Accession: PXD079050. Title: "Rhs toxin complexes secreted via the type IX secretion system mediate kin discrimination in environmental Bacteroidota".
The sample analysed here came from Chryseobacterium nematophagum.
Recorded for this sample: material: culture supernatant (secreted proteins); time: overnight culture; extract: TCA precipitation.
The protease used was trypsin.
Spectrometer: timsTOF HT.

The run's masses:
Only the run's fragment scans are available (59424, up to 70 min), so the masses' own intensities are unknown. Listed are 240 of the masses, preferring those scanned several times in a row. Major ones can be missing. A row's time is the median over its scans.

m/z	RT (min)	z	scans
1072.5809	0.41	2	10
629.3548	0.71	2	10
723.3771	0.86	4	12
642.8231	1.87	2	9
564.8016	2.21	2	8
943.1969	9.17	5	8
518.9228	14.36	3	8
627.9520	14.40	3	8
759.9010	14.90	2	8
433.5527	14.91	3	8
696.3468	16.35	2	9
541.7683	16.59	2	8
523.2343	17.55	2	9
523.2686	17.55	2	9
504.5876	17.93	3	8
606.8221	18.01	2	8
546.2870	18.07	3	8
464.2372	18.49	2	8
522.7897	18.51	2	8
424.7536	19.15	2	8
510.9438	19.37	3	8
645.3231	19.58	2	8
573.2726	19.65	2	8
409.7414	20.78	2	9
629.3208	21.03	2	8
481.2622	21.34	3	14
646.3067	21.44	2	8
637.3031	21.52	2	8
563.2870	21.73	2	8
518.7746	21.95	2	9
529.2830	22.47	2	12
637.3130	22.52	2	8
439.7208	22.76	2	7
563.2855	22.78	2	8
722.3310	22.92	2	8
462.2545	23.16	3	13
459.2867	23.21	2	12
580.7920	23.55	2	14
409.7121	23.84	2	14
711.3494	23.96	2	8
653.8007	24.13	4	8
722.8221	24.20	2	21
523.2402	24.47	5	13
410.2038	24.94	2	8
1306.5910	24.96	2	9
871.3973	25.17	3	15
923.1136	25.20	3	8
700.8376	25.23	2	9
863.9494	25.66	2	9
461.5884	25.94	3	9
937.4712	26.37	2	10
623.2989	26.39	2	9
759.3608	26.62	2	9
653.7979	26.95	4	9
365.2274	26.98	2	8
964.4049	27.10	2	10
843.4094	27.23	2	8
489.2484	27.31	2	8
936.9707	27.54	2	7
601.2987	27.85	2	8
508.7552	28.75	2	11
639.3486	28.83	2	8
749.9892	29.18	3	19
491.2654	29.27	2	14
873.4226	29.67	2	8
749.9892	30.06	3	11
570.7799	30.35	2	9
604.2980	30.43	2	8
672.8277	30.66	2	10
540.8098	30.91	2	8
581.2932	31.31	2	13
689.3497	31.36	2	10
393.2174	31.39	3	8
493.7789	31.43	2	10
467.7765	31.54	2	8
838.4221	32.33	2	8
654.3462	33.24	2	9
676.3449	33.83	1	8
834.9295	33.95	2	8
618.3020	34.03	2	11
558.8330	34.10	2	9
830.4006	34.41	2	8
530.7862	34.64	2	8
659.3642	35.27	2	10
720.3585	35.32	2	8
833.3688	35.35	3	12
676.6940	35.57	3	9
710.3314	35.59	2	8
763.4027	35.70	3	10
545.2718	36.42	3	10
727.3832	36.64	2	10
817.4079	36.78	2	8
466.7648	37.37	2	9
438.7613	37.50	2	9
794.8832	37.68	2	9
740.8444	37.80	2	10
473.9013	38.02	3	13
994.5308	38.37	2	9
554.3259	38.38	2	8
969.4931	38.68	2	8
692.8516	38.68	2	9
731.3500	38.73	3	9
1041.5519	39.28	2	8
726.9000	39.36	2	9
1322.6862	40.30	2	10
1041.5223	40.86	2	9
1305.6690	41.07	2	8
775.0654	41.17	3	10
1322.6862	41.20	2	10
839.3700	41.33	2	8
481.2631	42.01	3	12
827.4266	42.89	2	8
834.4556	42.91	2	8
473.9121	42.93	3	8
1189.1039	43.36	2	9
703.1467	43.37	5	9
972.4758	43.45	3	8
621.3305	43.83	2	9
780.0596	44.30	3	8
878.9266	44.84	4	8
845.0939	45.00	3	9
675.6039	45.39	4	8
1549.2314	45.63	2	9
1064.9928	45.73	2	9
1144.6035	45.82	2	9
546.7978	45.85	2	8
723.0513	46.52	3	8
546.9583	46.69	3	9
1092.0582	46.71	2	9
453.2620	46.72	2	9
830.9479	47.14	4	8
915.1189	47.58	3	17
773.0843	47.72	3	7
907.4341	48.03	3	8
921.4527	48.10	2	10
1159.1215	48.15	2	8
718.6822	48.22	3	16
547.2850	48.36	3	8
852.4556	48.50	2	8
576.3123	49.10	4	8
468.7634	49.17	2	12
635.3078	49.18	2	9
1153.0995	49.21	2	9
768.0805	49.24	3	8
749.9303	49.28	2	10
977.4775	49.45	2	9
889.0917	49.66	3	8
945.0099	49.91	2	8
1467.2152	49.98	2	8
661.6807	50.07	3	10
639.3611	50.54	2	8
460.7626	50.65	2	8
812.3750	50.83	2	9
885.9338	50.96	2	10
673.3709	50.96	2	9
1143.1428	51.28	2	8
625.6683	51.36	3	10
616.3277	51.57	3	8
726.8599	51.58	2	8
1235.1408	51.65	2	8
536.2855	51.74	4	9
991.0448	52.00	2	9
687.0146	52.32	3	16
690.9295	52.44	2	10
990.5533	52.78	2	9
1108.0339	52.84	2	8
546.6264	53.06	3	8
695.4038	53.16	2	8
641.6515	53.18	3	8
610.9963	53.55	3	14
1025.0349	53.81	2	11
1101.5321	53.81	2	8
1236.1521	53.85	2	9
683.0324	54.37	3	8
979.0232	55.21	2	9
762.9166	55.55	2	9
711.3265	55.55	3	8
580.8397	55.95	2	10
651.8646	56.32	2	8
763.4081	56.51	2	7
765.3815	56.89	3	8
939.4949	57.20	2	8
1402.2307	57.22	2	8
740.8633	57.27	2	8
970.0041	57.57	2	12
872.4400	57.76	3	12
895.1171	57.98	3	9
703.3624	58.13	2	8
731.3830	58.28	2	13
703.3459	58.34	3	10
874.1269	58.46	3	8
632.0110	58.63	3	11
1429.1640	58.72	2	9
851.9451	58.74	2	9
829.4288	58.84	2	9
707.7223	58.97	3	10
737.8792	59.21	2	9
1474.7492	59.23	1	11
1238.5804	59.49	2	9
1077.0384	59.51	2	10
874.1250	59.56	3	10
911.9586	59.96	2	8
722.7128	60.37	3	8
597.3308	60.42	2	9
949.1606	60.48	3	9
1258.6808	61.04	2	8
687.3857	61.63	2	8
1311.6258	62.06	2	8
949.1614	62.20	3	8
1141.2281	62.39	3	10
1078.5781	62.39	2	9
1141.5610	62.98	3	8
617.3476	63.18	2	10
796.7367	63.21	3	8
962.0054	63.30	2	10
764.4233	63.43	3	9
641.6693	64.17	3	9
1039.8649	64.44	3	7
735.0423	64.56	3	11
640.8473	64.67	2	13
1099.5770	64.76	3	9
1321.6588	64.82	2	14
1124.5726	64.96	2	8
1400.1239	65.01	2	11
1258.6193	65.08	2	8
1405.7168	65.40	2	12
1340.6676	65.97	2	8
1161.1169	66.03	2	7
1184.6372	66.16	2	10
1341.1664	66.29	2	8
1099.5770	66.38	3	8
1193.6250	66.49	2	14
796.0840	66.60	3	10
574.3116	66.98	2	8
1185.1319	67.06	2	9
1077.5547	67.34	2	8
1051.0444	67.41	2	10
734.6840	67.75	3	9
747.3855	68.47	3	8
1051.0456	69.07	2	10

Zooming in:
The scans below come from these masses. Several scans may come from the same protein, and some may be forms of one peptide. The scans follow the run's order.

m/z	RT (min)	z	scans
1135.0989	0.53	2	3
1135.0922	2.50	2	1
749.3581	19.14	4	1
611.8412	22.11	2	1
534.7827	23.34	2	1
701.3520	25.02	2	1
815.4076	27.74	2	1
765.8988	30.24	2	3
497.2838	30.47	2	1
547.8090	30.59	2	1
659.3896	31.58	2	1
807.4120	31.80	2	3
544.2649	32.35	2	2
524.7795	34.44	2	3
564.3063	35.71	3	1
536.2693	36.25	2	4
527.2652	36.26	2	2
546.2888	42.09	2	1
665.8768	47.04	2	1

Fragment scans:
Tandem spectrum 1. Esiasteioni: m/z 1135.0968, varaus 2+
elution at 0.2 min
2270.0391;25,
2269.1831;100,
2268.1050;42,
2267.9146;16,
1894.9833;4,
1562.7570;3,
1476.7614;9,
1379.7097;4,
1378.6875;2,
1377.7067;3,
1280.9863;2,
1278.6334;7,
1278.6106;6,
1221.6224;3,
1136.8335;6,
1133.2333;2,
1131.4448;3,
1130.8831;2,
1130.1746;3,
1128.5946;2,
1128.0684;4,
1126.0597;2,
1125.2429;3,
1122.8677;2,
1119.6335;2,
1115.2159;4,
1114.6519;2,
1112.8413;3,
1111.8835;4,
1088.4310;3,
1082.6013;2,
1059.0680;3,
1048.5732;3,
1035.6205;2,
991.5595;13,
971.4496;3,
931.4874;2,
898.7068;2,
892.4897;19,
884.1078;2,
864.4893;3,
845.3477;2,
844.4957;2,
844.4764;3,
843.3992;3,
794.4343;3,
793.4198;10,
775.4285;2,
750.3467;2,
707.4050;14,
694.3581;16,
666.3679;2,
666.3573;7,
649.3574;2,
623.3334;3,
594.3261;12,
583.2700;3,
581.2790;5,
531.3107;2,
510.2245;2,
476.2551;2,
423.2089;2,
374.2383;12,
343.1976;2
Peptide call: AFGFSAIVVVGNEDGVIGYGLGK
Reliability: probable, 90%
From: Small ribosomal subunit protein uS5 (rpsE, A0A3M7TBU3)
Fragment matches: 374.2383 -> y4, 423.2089 -> b4, 581.2790 -> b6, 594.3261 -> y6, 666.3573 -> a7, 694.3581 -> b7, 707.4050 -> y7, 775.4285 -> b8-18, 793.4198 -> b8, 892.4897 -> b9, 991.5595 -> b10, 1048.5732 -> b11, 1221.6224 -> y12, 1278.6334 -> y13, 1377.7067 -> y14, 1476.7614 -> y15, 1562.7570 -> b16, 2269.1831 -> prec

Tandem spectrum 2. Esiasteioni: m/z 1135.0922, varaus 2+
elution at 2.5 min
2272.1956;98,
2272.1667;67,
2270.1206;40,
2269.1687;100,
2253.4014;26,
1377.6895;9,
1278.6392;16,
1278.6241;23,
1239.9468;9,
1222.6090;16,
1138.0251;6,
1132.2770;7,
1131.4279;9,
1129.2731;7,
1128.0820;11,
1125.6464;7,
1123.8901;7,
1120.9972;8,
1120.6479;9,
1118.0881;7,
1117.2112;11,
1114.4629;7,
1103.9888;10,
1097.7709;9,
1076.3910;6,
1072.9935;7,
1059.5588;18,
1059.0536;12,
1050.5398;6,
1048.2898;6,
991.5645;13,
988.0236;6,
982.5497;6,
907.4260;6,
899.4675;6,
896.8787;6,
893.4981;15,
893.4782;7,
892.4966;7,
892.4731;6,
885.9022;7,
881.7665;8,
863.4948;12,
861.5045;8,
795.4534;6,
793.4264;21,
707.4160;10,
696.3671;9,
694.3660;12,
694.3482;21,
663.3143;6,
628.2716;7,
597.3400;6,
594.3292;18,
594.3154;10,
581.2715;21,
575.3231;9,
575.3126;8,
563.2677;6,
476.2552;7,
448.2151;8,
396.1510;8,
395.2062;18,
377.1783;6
Same precursor as scan 1, but 2 min later. The peaks in common include that scan's b7, b8, b9, b10, y6, y7, y13 and y14.
Peptide call: AFGFSAIVVVGNEDGVIGYGLGK
Reliability: probable, 90%
From: Small ribosomal subunit protein uS5 (rpsE, A0A3M7TBU3)
Fragment matches: 563.2677 -> b6-18, 581.2715 -> b6, 594.3292 -> y6, 694.3482 -> b7, 707.4160 -> y7, 793.4264 -> b8, 863.4948 -> y9, 892.4966 -> b9, 991.5645 -> b10, 1278.6392 -> y13, 1377.6895 -> y14

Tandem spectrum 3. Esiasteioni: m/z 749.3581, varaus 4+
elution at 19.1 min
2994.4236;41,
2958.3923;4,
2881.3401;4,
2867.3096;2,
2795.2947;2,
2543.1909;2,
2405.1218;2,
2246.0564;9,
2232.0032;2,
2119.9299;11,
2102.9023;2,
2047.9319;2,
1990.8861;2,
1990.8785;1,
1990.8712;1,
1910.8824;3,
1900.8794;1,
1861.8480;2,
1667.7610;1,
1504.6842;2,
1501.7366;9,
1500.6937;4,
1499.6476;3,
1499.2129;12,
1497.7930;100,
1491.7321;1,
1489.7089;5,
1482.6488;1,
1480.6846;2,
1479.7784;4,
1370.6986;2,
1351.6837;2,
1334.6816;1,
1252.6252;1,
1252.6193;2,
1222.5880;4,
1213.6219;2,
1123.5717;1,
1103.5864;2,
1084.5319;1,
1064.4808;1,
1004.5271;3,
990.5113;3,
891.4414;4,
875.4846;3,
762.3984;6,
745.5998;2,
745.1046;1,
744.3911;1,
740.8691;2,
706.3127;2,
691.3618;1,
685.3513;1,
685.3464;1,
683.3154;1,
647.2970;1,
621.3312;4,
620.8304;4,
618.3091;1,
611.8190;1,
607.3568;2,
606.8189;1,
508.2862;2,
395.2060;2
Peptide call: ISNHHSGTLHKDYPNC(+57.02)EEITEKQEK
Reliability: confident, 99%
From: Thiol-activated cytolysin (D1632_04090, A0A3M7LEM4)
Fragment matches: 606.8189 -> b11^2, 647.2970 -> y10^2, 683.3154 -> y16^3, 744.3911 -> y6-18, 745.1046 -> prec-17^4, 762.3984 -> y6, 875.4846 -> y7, 1004.5271 -> y8, 1084.5319 -> b10, 1504.6842 -> y12, 1667.7610 -> y13, 1861.8480 -> b16, 1910.8824 -> y15, 1990.8861 -> b17, 2047.9319 -> y16, 2102.9023 -> b18-17, 2119.9299 -> b18, 2543.1909 -> y21, 2881.3401 -> y24, 2994.4236 -> prec
Probable second peptide in the scan: KEHLVEATNTEVK (2+, m/z 749.40): 395.2060 -> b3, 508.2862 -> b4, 607.3568 -> b5, 691.3618 -> y6, 891.4414 -> y8, 990.5113 -> y9, 1123.5717 -> b10, 1252.6193 -> b11, 1351.6837 -> b12

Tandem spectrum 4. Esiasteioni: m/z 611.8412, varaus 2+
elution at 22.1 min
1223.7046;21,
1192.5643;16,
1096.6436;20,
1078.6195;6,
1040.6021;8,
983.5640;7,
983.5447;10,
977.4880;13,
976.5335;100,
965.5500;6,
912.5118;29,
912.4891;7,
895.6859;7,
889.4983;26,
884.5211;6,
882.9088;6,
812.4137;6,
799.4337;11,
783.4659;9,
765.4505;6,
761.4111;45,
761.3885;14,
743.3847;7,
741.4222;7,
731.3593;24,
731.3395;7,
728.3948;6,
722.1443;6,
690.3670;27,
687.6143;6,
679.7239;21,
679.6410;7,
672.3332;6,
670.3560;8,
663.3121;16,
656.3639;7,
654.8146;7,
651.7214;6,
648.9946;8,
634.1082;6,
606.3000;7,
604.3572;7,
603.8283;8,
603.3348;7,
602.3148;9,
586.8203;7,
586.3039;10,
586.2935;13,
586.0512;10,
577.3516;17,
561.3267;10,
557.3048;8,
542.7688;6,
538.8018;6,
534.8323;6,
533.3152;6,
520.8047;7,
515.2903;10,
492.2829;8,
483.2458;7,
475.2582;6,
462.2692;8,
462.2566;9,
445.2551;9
Peptide call: FVSKAEVSEVK
Reliability: confident, 99%
From: Biotin carboxyl carrier protein of acetyl-CoA carboxylase (accB, A0A3M7L821)
Fragment matches: 445.2551 -> y8^2, 462.2566 -> y4, 462.2692 -> b4, 515.2903 -> b5-18, 533.3152 -> b5, 561.3267 -> y5, 603.3348 -> prec-17^2, 690.3670 -> y6, 743.3847 -> y7-18, 761.4111 -> b7, 889.4983 -> y8, 976.5335 -> y9, 977.4880 -> b9

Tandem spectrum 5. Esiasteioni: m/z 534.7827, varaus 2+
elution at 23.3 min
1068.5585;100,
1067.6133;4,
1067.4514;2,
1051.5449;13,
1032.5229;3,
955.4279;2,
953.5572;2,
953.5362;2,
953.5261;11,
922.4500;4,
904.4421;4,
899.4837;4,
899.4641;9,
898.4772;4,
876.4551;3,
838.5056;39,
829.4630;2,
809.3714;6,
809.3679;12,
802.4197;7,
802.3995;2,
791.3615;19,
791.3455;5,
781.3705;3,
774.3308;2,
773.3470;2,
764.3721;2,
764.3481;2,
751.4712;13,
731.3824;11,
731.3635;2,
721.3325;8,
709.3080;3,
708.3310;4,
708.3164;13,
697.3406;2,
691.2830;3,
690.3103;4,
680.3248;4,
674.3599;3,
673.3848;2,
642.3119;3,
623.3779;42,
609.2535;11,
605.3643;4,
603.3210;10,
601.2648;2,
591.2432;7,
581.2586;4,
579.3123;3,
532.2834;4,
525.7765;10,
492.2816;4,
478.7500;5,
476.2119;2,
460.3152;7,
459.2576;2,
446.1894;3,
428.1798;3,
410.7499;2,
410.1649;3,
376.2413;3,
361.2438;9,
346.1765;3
Peptide call: DDSKYVTIK
Reliability: confident, 99%
From: Biotin carboxyl carrier protein of acetyl-CoA carboxylase (accB, A0A3M7L821)
Fragment matches: 361.2438 -> y3, 376.2413 -> y6^2, 410.7499 -> y7-18^2, 428.1798 -> b4-18, 446.1894 -> b4, 460.3152 -> y4, 492.2816 -> internal KYVT, 525.7765 -> prec-18^2, 581.2586 -> a5, 591.2432 -> b5-18, 605.3643 -> y5-18, 609.2535 -> b5, 623.3779 -> y5, 680.3248 -> a6, 690.3103 -> b6-18, 691.2830 -> b6-17, 708.3164 -> b6, 751.4712 -> y6, 781.3705 -> a7, 791.3615 -> b7-18, 809.3679 -> b7, 838.5056 -> y7, 904.4421 -> b8-18, 922.4500 -> b8, 953.5261 -> y8, 1068.5585 -> prec

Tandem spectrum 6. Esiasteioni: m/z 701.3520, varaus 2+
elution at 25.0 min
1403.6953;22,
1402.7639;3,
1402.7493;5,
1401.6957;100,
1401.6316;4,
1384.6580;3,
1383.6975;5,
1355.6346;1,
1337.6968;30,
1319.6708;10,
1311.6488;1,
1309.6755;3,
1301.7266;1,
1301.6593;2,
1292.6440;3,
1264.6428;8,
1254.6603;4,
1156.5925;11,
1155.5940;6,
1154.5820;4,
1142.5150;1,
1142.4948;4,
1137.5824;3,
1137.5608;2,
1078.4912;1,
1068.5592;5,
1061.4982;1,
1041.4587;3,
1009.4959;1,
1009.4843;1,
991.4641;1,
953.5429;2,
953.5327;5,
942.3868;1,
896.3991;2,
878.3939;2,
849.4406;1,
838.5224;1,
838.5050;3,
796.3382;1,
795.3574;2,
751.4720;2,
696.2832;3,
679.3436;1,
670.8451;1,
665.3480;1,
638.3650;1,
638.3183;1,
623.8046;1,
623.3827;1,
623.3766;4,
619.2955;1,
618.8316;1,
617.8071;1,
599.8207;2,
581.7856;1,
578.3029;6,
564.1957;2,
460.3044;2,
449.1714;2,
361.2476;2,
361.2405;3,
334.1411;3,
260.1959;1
Compared with scan 5, the neutral mass is about 333.14 Da heavier. Recurring here: scan 5's y3, y5, y6, y7 and y8. Shifted by that mass: that scan's b5 to 942.3868 (b8 here), b6 to 1041.4587 (b9 here), b7 to 1142.4948 (b10 here).
Peptide call: M(+15.99)VSDDSKYVTIK
Reliability: confident, 99%
From: Biotin carboxyl carrier protein of acetyl-CoA carboxylase (accB, A0A3M7L821)
Fragment matches: 260.1959 -> y2, 334.1411 -> b3, 361.2476 -> y3, 449.1714 -> b4, 564.1957 -> b5, 578.3029 -> y10^2, 618.8316 -> y11-18^2, 619.2955 -> b11-18^2, 623.3766 -> y5, 751.4720 -> y6, 838.5050 -> y7, 878.3939 -> b8-64, 942.3868 -> b8, 953.5327 -> y8, 1041.4587 -> b9, 1068.5592 -> y9, 1137.5824 -> y10-18, 1142.4948 -> b10, 1155.5940 -> y10, 1254.6603 -> y11, 1401.6957 -> prec

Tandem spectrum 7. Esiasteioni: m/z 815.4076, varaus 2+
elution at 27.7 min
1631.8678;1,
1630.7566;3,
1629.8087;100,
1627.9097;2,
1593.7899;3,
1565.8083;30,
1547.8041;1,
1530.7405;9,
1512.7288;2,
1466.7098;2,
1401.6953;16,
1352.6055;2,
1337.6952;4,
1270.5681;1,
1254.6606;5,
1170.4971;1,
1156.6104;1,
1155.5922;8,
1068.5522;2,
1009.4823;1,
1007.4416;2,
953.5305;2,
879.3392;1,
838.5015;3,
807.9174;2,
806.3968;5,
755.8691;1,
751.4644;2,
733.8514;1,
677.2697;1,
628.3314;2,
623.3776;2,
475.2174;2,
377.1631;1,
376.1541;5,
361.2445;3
Relative to scan 6, the neutral mass is about 228.11 Da heavier. The peaks in common include scan 6's y3, y5, y6, y7, y8, y9, y10 and y11. Shifted by that mass: that scan's b8 to 1170.4971 (b10 here).
Peptide call: VEM(+15.99)VSDDSKYVTIK
Reliability: confident, 99%
From: Biotin carboxyl carrier protein of acetyl-CoA carboxylase (accB, A0A3M7L821)
Fragment matches: 361.2445 -> y3, 376.1541 -> b3, 475.2174 -> b4, 623.3776 -> y5, 751.4644 -> y6, 806.3968 -> prec-18^2, 838.5015 -> y7, 879.3392 -> b8, 953.5305 -> y8, 1007.4416 -> b9, 1068.5522 -> y9, 1155.5922 -> y10, 1170.4971 -> b10, 1254.6606 -> y11, 1337.6952 -> y12-64, 1352.6055 -> b12-18, 1401.6953 -> y12, 1512.7288 -> y13-18, 1530.7405 -> y13, 1629.8087 -> prec

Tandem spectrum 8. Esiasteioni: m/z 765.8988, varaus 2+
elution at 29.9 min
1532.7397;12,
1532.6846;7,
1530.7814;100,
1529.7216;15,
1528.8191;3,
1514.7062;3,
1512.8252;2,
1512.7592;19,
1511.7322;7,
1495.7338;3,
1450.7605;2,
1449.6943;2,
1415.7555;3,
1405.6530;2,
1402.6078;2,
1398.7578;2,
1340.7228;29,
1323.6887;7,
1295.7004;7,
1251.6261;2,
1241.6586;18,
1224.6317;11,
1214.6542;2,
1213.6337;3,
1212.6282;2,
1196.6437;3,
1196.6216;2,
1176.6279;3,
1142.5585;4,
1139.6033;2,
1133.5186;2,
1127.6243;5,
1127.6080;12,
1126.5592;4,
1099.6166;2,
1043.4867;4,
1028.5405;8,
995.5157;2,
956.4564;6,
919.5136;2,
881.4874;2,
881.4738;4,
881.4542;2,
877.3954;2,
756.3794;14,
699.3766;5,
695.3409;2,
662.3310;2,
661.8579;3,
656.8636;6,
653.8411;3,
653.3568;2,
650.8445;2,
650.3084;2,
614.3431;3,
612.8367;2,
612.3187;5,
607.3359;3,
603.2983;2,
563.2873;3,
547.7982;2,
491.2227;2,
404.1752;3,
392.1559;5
Peptide call: KPSPDKEVFVNVGD
Reliability: confident, 99%
From: Biotin carboxyl carrier protein of acetyl-CoA carboxylase (accB, A0A3M7L821)
Fragment matches: 404.1752 -> y4, 612.3187 -> b11-18^2, 650.3084 -> y6, 653.3568 -> b6, 661.8579 -> b12-18^2, 699.3766 -> b13^2, 881.4738 -> b8, 1028.5405 -> b9, 1099.6166 -> a10, 1127.6080 -> b10, 1224.6317 -> b11-17, 1241.6586 -> b11, 1323.6887 -> b12-17, 1340.7228 -> b12, 1530.7814 -> prec

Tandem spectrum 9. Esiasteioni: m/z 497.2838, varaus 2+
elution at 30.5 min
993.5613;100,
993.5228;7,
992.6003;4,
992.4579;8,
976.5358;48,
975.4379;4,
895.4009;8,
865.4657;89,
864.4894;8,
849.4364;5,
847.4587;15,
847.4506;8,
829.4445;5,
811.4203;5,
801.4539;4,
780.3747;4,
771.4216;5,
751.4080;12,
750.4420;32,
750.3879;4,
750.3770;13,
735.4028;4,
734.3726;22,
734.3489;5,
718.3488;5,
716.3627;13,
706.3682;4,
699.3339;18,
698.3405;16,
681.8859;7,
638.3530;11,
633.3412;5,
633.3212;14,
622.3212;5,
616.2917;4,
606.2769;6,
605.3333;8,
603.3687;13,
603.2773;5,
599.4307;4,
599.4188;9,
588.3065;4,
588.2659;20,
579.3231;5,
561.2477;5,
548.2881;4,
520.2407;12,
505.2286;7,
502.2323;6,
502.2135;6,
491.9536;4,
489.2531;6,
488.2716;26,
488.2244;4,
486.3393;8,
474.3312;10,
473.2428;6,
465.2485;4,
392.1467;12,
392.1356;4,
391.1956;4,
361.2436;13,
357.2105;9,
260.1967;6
Peptide call: KDFEITIK
Reliability: confident, 99%
From: Biotin carboxyl carrier protein of acetyl-CoA carboxylase (accB, A0A3M7L821)
Fragment matches: 260.1967 -> y2, 361.2436 -> y3, 391.1956 -> b3, 392.1467 -> internal DFE, 474.3312 -> y4, 488.2716 -> prec-18^2, 502.2323 -> b4-18, 505.2286 -> internal DFEI, 520.2407 -> b4, 603.3687 -> y5, 605.3333 -> a5, 616.2917 -> b5-17, 633.3212 -> b5, 716.3627 -> b6-18, 734.3726 -> b6, 750.4420 -> y6, 829.4445 -> b7-18, 847.4587 -> b7, 865.4657 -> y7, 993.5613 -> prec

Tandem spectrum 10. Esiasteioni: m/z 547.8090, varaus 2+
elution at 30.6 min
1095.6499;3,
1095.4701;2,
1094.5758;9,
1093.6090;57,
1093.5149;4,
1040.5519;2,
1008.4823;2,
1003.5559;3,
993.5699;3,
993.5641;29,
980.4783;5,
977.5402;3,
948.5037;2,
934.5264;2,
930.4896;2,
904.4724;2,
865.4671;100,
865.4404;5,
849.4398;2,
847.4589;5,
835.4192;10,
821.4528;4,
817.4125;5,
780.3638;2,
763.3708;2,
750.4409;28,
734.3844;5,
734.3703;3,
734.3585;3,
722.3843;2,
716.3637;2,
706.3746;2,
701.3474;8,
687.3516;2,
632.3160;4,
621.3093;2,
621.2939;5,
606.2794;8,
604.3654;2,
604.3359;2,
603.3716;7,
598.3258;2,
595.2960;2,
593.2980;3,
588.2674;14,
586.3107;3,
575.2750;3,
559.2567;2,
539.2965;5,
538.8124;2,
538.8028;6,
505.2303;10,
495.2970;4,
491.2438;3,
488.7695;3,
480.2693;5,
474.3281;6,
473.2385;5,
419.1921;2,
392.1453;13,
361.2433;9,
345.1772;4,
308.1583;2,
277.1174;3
Relative to scan 9, this peptide measures about 101.05 Da heavier. Recurring here: scan 9's y3, y4, y5, y6 and y7. Moved by the same mass: that scan's b4 to 621.2939 (b5 here), b5 to 734.3703 (b6 here), b6 to 835.4192 (b7 here), b7 to 948.5037 (b8 here).
Peptide call: TKDFEITIK
Reliability: confident, 99%
From: Biotin carboxyl carrier protein of acetyl-CoA carboxylase (accB, A0A3M7L821)
Fragment matches: 277.1174 -> internal FE, 345.1772 -> b3, 361.2433 -> y3, 392.1453 -> internal DFE, 474.3281 -> y4, 488.7695 -> y8-17^2, 505.2303 -> internal DFEI, 538.8028 -> prec-18^2, 539.2965 -> prec-17^2, 603.3716 -> y5, 621.2939 -> b5, 706.3746 -> a6, 716.3637 -> b6-18, 734.3703 -> b6, 750.4409 -> y6, 817.4125 -> b7-18, 835.4192 -> b7, 847.4589 -> y7-18, 865.4671 -> y7, 930.4896 -> b8-18, 948.5037 -> b8, 993.5641 -> y8

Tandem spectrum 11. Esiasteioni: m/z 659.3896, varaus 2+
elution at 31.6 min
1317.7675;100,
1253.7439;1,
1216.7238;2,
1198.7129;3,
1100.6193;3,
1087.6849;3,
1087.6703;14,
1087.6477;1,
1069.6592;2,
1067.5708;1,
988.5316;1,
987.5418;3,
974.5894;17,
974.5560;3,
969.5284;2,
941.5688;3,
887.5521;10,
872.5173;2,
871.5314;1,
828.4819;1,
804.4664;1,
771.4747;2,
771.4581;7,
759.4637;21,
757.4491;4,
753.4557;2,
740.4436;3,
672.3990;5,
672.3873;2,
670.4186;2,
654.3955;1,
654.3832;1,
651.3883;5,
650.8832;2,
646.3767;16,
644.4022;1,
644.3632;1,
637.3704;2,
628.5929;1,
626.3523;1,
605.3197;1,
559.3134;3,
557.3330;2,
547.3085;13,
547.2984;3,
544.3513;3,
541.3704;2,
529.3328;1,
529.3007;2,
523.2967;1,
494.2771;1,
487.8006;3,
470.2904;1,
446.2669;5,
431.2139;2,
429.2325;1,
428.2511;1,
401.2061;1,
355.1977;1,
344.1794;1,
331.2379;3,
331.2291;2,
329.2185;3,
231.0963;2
Peptide call: unidentified

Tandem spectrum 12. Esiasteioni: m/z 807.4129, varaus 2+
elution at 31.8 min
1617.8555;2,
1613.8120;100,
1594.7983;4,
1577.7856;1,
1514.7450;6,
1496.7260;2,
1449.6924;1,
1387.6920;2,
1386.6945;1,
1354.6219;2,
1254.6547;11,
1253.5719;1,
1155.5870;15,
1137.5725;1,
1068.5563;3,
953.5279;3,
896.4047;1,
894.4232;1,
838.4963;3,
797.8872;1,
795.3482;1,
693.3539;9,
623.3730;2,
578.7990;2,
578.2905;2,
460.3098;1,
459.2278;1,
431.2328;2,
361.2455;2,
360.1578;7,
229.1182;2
Compared with scan 7, the neutral mass is about 15.99 Da lighter. Recurring here: scan 7's y3, y5, y7, y8, y9, y10 and y11. Shifted by that mass: scan 7's b3 to 360.1578, b4 to 459.2278, y13 to 1514.7450.
Peptide call: VEMVSDDSKYVTIK
Reliability: confident, 99%
From: Biotin carboxyl carrier protein of acetyl-CoA carboxylase (accB, A0A3M7L821)
Fragment matches: 229.1182 -> b2, 360.1578 -> b3, 361.2455 -> y3, 431.2328 -> a4, 459.2278 -> b4, 460.3098 -> y4, 578.2905 -> y10^2, 623.3730 -> y5, 693.3539 -> y12^2, 838.4963 -> y7, 953.5279 -> y8, 1068.5563 -> y9, 1137.5725 -> y10-18, 1155.5870 -> y10, 1253.5719 -> b11, 1254.6547 -> y11, 1354.6219 -> b12, 1449.6924 -> b13-18, 1496.7260 -> y13-18, 1514.7450 -> y13, 1613.8120 -> prec

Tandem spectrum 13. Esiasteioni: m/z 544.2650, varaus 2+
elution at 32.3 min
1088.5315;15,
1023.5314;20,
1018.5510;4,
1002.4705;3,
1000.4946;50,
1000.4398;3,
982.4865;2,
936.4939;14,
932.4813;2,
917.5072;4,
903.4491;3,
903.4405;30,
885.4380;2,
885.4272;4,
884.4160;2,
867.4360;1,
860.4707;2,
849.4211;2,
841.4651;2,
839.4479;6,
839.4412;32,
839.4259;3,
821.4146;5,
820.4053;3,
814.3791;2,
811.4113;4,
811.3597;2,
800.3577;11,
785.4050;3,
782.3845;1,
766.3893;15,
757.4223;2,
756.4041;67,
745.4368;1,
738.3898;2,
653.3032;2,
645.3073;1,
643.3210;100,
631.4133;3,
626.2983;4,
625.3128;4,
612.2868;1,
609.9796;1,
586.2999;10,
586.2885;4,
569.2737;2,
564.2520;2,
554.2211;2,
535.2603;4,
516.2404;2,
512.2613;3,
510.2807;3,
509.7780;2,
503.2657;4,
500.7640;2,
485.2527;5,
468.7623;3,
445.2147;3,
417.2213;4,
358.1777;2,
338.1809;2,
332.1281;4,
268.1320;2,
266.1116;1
Peptide call: SPM(+15.99)IGTFYR
Reliability: confident, 99%
From: Biotin carboxyl carrier protein of acetyl-CoA carboxylase (accB, A0A3M7L821)
Fragment matches: 268.1320 -> b3-64, 332.1281 -> b3, 338.1809 -> y2, 358.1777 -> internal PM(+15.99)I, 445.2147 -> b4, 485.2527 -> y3, 535.2603 -> prec-18^2, 569.2737 -> y4-17, 586.2999 -> y4, 625.3128 -> y5-18, 626.2983 -> y5-17, 643.3210 -> y5, 738.3898 -> y6-18, 756.4041 -> y6, 839.4412 -> y7-64, 849.4211 -> b8-64, 885.4272 -> y7-18, 903.4405 -> y7, 936.4939 -> y8-64, 982.4865 -> y8-18, 1000.4946 -> y8

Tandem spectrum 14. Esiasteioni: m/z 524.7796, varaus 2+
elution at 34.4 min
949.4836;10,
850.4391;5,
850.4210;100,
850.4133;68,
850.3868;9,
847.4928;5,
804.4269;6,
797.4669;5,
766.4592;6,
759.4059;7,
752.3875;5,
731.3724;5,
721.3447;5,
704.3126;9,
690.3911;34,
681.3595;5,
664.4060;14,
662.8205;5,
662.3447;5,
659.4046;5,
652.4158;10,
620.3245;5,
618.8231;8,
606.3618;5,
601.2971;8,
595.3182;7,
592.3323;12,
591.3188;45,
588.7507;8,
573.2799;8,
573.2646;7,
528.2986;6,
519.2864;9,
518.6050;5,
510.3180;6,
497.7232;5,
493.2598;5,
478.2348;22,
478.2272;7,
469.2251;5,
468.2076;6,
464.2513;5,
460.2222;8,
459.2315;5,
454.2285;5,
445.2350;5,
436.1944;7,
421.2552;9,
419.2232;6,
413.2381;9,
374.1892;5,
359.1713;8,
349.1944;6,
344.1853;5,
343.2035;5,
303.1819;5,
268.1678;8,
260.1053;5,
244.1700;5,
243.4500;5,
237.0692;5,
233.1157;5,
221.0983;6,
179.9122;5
Peptide call: VVC(+57.02)VIEAMK
Reliability: confident, 99%
From: Biotin carboxyl carrier protein of acetyl-CoA carboxylase (accB, A0A3M7L821)
Fragment matches: 349.1944 -> y3, 359.1713 -> b3, 413.2381 -> internal VIEA, 460.2222 -> y4-18, 478.2348 -> y4, 591.3188 -> y5, 690.3911 -> y6, 850.4133 -> y7, 949.4836 -> y8

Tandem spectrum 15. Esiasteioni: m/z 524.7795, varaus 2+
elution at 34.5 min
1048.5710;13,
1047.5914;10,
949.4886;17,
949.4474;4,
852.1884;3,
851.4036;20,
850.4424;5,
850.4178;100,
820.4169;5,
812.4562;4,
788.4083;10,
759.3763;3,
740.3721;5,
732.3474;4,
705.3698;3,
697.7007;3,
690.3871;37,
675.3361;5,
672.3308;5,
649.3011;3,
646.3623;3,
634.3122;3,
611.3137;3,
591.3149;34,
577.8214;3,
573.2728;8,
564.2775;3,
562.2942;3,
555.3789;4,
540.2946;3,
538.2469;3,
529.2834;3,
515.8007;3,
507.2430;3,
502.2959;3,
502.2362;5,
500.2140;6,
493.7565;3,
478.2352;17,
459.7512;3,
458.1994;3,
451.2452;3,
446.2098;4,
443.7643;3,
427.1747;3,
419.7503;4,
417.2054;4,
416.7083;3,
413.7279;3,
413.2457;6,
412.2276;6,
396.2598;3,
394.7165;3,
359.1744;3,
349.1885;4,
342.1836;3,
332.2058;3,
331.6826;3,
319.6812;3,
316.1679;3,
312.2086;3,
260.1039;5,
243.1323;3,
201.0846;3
The same precursor as scan 14 and at about the same time. The peaks in common include scan 14's b3, y3, y4, y5, y6, y7 and y8.
Peptide call: VVC(+57.02)VIEAMK
Reliability: confident, 99%
From: Biotin carboxyl carrier protein of acetyl-CoA carboxylase (accB, A0A3M7L821)
Fragment matches: 243.1323 -> internal IE, 349.1885 -> y3, 359.1744 -> b3, 416.7083 -> y7-18^2, 417.2054 -> y7-17^2, 478.2352 -> y4, 502.2362 -> internal C(+57.02)VIE, 591.3149 -> y5, 690.3871 -> y6, 850.4178 -> y7, 949.4886 -> y8

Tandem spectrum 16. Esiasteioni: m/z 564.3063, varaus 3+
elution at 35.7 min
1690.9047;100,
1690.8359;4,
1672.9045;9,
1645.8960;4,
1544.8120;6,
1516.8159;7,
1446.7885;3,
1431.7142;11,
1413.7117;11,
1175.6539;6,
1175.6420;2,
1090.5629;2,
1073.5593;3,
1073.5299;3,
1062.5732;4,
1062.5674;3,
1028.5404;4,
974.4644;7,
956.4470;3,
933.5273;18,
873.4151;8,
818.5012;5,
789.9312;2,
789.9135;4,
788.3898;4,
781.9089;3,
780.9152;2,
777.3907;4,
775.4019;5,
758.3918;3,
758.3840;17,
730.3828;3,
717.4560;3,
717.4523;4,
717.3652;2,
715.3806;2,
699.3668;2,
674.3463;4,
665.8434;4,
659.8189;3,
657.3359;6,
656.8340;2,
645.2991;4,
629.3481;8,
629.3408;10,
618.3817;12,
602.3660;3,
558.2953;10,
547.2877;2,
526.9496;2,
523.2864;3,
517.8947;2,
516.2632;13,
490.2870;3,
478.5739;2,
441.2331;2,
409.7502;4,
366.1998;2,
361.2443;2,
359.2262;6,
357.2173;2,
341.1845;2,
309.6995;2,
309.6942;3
Peptide call: NSDNGKVTGSIKIETK
Reliability: possible, 40%
Also possible: none of these - possible, 60%
From: Peptidase M56 domain-containing protein (D1631_12000, A0A3M7TGH3), if the peptide is right
Fragment matches: 309.6942 -> y5^2, 409.7502 -> y7^2, 490.2870 -> y4, 558.2953 -> prec-18^3, 602.3660 -> y11^2, 618.3817 -> y5, 818.5012 -> y7, 873.4151 -> b9, 1073.5299 -> b11, 1544.8120 -> b15, 1690.9047 -> prec

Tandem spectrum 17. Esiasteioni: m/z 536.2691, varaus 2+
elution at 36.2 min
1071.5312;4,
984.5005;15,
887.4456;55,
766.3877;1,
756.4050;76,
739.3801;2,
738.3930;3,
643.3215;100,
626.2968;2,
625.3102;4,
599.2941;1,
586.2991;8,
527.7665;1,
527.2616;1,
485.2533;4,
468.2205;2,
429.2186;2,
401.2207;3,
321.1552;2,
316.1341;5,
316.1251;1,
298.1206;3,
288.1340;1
Relative to scan 13, the neutral mass is about 15.99 Da lighter. The peaks in common include scan 13's y3, y4, y5 and y6. Moved by the same mass: scan 13's b3 to 316.1341, b4 to 429.2186, y7 to 887.4456, y8 to 984.5005.
Peptide call: SPMIGTFYR
Reliability: confident, 99%
From: Biotin carboxyl carrier protein of acetyl-CoA carboxylase (accB, A0A3M7L821)
Fragment matches: 298.1206 -> b3-18, 316.1341 -> b3, 321.1552 -> y2-17, 401.2207 -> a4, 429.2186 -> b4, 485.2533 -> y3, 527.2616 -> prec-18^2, 527.7665 -> prec-18^2 isotope, 586.2991 -> y4, 625.3102 -> y5-18, 626.2968 -> y5-17, 643.3215 -> y5, 738.3930 -> y6-18, 739.3801 -> y6-17, 756.4050 -> y6, 887.4456 -> y7, 984.5005 -> y8, 1071.5312 -> prec

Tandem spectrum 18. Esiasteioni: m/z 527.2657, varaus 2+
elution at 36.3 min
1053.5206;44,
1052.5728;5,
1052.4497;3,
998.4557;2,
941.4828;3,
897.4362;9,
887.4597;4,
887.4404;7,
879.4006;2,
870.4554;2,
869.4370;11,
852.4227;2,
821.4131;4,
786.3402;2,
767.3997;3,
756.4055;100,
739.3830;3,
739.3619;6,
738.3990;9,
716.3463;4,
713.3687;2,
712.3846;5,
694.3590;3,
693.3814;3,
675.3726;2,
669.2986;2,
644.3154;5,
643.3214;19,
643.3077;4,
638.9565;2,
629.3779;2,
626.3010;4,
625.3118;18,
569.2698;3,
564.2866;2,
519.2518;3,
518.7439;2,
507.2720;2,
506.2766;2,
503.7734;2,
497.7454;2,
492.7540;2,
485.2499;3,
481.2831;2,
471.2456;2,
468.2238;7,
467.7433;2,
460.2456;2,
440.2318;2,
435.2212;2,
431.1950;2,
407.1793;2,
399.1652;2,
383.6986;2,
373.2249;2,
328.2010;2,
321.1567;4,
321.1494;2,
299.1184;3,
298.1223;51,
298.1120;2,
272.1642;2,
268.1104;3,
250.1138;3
Against scan 17, the neutral mass is about 18.01 Da lighter. Shared peaks include scan 17's y3, y5, y6 and y7. Shifted by that mass: scan 17's b3 to 298.1223.
Peptide call: S(-18.01)PMIGTFYR
Reliability: probable, 90%
From: Biotin carboxyl carrier protein of acetyl-CoA carboxylase (accB, A0A3M7L821)
Fragment matches: 298.1223 -> b3, 321.1567 -> y2-17, 435.2212 -> y7-18^2, 440.2318 -> a5, 468.2238 -> b5, 485.2499 -> y3, 492.7540 -> y8^2, 518.7439 -> prec-17^2, 569.2698 -> b6, 625.3118 -> y5-18, 626.3010 -> y5-17, 643.3214 -> y5, 716.3463 -> b7, 738.3990 -> y6-18, 739.3830 -> y6-17, 756.4055 -> y6, 869.4370 -> y7-18, 879.4006 -> b8, 887.4404 -> y7, 1053.5206 -> prec

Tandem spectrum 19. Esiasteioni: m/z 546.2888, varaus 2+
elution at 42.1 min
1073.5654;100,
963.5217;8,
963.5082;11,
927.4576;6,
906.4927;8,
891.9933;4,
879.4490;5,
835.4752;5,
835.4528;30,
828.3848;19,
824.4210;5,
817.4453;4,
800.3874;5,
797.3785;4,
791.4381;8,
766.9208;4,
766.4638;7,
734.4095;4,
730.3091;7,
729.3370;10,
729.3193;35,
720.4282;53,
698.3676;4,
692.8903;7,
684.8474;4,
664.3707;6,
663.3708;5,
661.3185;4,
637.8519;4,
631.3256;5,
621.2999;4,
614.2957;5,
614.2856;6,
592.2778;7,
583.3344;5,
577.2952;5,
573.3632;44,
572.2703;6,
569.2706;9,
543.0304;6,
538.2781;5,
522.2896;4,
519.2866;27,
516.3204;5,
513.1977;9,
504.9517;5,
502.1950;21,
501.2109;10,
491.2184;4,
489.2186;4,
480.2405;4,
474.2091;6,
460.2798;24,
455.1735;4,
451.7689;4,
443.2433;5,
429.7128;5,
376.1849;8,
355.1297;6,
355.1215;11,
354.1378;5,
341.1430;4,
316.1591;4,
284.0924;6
Peptide call: unknown

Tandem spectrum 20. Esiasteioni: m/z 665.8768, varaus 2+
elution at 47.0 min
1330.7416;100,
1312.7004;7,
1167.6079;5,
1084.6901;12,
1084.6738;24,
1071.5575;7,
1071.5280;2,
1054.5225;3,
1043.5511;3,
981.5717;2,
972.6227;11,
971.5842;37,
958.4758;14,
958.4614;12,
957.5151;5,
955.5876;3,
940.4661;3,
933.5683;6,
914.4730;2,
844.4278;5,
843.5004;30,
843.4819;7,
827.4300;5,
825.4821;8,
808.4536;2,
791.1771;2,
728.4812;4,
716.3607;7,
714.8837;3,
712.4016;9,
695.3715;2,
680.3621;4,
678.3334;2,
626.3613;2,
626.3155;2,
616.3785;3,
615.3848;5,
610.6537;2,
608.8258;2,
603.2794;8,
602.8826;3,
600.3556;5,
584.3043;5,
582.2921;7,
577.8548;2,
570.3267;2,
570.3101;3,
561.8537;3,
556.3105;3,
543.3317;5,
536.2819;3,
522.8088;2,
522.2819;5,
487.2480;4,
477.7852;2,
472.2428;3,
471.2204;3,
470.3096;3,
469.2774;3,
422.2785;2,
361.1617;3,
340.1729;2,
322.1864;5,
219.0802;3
Peptide call: MDIKDIQNLIK
Reliability: confident, 99%
From: Biotin carboxyl carrier protein of acetyl-CoA carboxylase (accB, A0A3M7L821)
Fragment matches: 219.0802 -> a2, 469.2774 -> internal IQNL, 471.2204 -> b4-17, 472.2428 -> internal DIKD, 477.7852 -> y8-17^2, 536.2819 -> b9^2, 584.3043 -> b10-17^2, 600.3556 -> y10^2, 603.2794 -> b5, 615.3848 -> y5, 716.3607 -> b6, 825.4821 -> y7-18, 843.5004 -> y7, 844.4278 -> b7, 940.4661 -> b8-18, 958.4614 -> b8, 971.5842 -> y8, 1054.5225 -> b9-17, 1071.5575 -> b9, 1084.6738 -> y9, 1167.6079 -> b10-17, 1330.7416 -> prec

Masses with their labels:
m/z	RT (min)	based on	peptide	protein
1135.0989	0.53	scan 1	AFGFSAIVVVGNEDGVIGYGLGK	rpsE
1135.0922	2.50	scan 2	AFGFSAIVVVGNEDGVIGYGLGK	rpsE
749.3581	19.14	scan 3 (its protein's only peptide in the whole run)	ISNHHSGTLHKDYPNC(+57.02)EEITEKQEK	Thiol-activated cytolysin (A0A3M7LEM4) (rests on one peptide)
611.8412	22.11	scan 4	FVSKAEVSEVK	accB
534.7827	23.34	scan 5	DDSKYVTIK	accB
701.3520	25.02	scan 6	M(+15.99)VSDDSKYVTIK	accB
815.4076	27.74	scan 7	VEM(+15.99)VSDDSKYVTIK	accB
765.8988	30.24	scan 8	KPSPDKEVFVNVGD	accB
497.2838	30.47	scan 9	KDFEITIK	accB
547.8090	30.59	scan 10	TKDFEITIK	accB
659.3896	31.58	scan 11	unassigned	-
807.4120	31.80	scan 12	VEMVSDDSKYVTIK	accB
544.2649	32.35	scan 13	SPM(+15.99)IGTFYR	accB
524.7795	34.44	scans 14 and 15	VVC(+57.02)VIEAMK	accB
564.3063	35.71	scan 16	NSDNGKVTGSIKIETK (only a guess)	Peptidase M56 domain-containing protein (A0A3M7TGH3), if the peptide is right
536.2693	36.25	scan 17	SPMIGTFYR	accB
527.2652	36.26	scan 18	S(-18.01)PMIGTFYR	accB
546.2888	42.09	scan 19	unassigned	-
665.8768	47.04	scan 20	MDIKDIQNLIK	accB

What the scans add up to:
- Scans 4, 5, 6, 7, 8, 9, 10, 12, 13, 14, 15, 17, 18 and 20: 10 peptides of Biotin carboxyl carrier protein of acetyl-CoA carboxylase (accB, A0A3M7L821). These scans cover residues 1-22, 25-33, 74-110 and 117-125 of its 161 residues.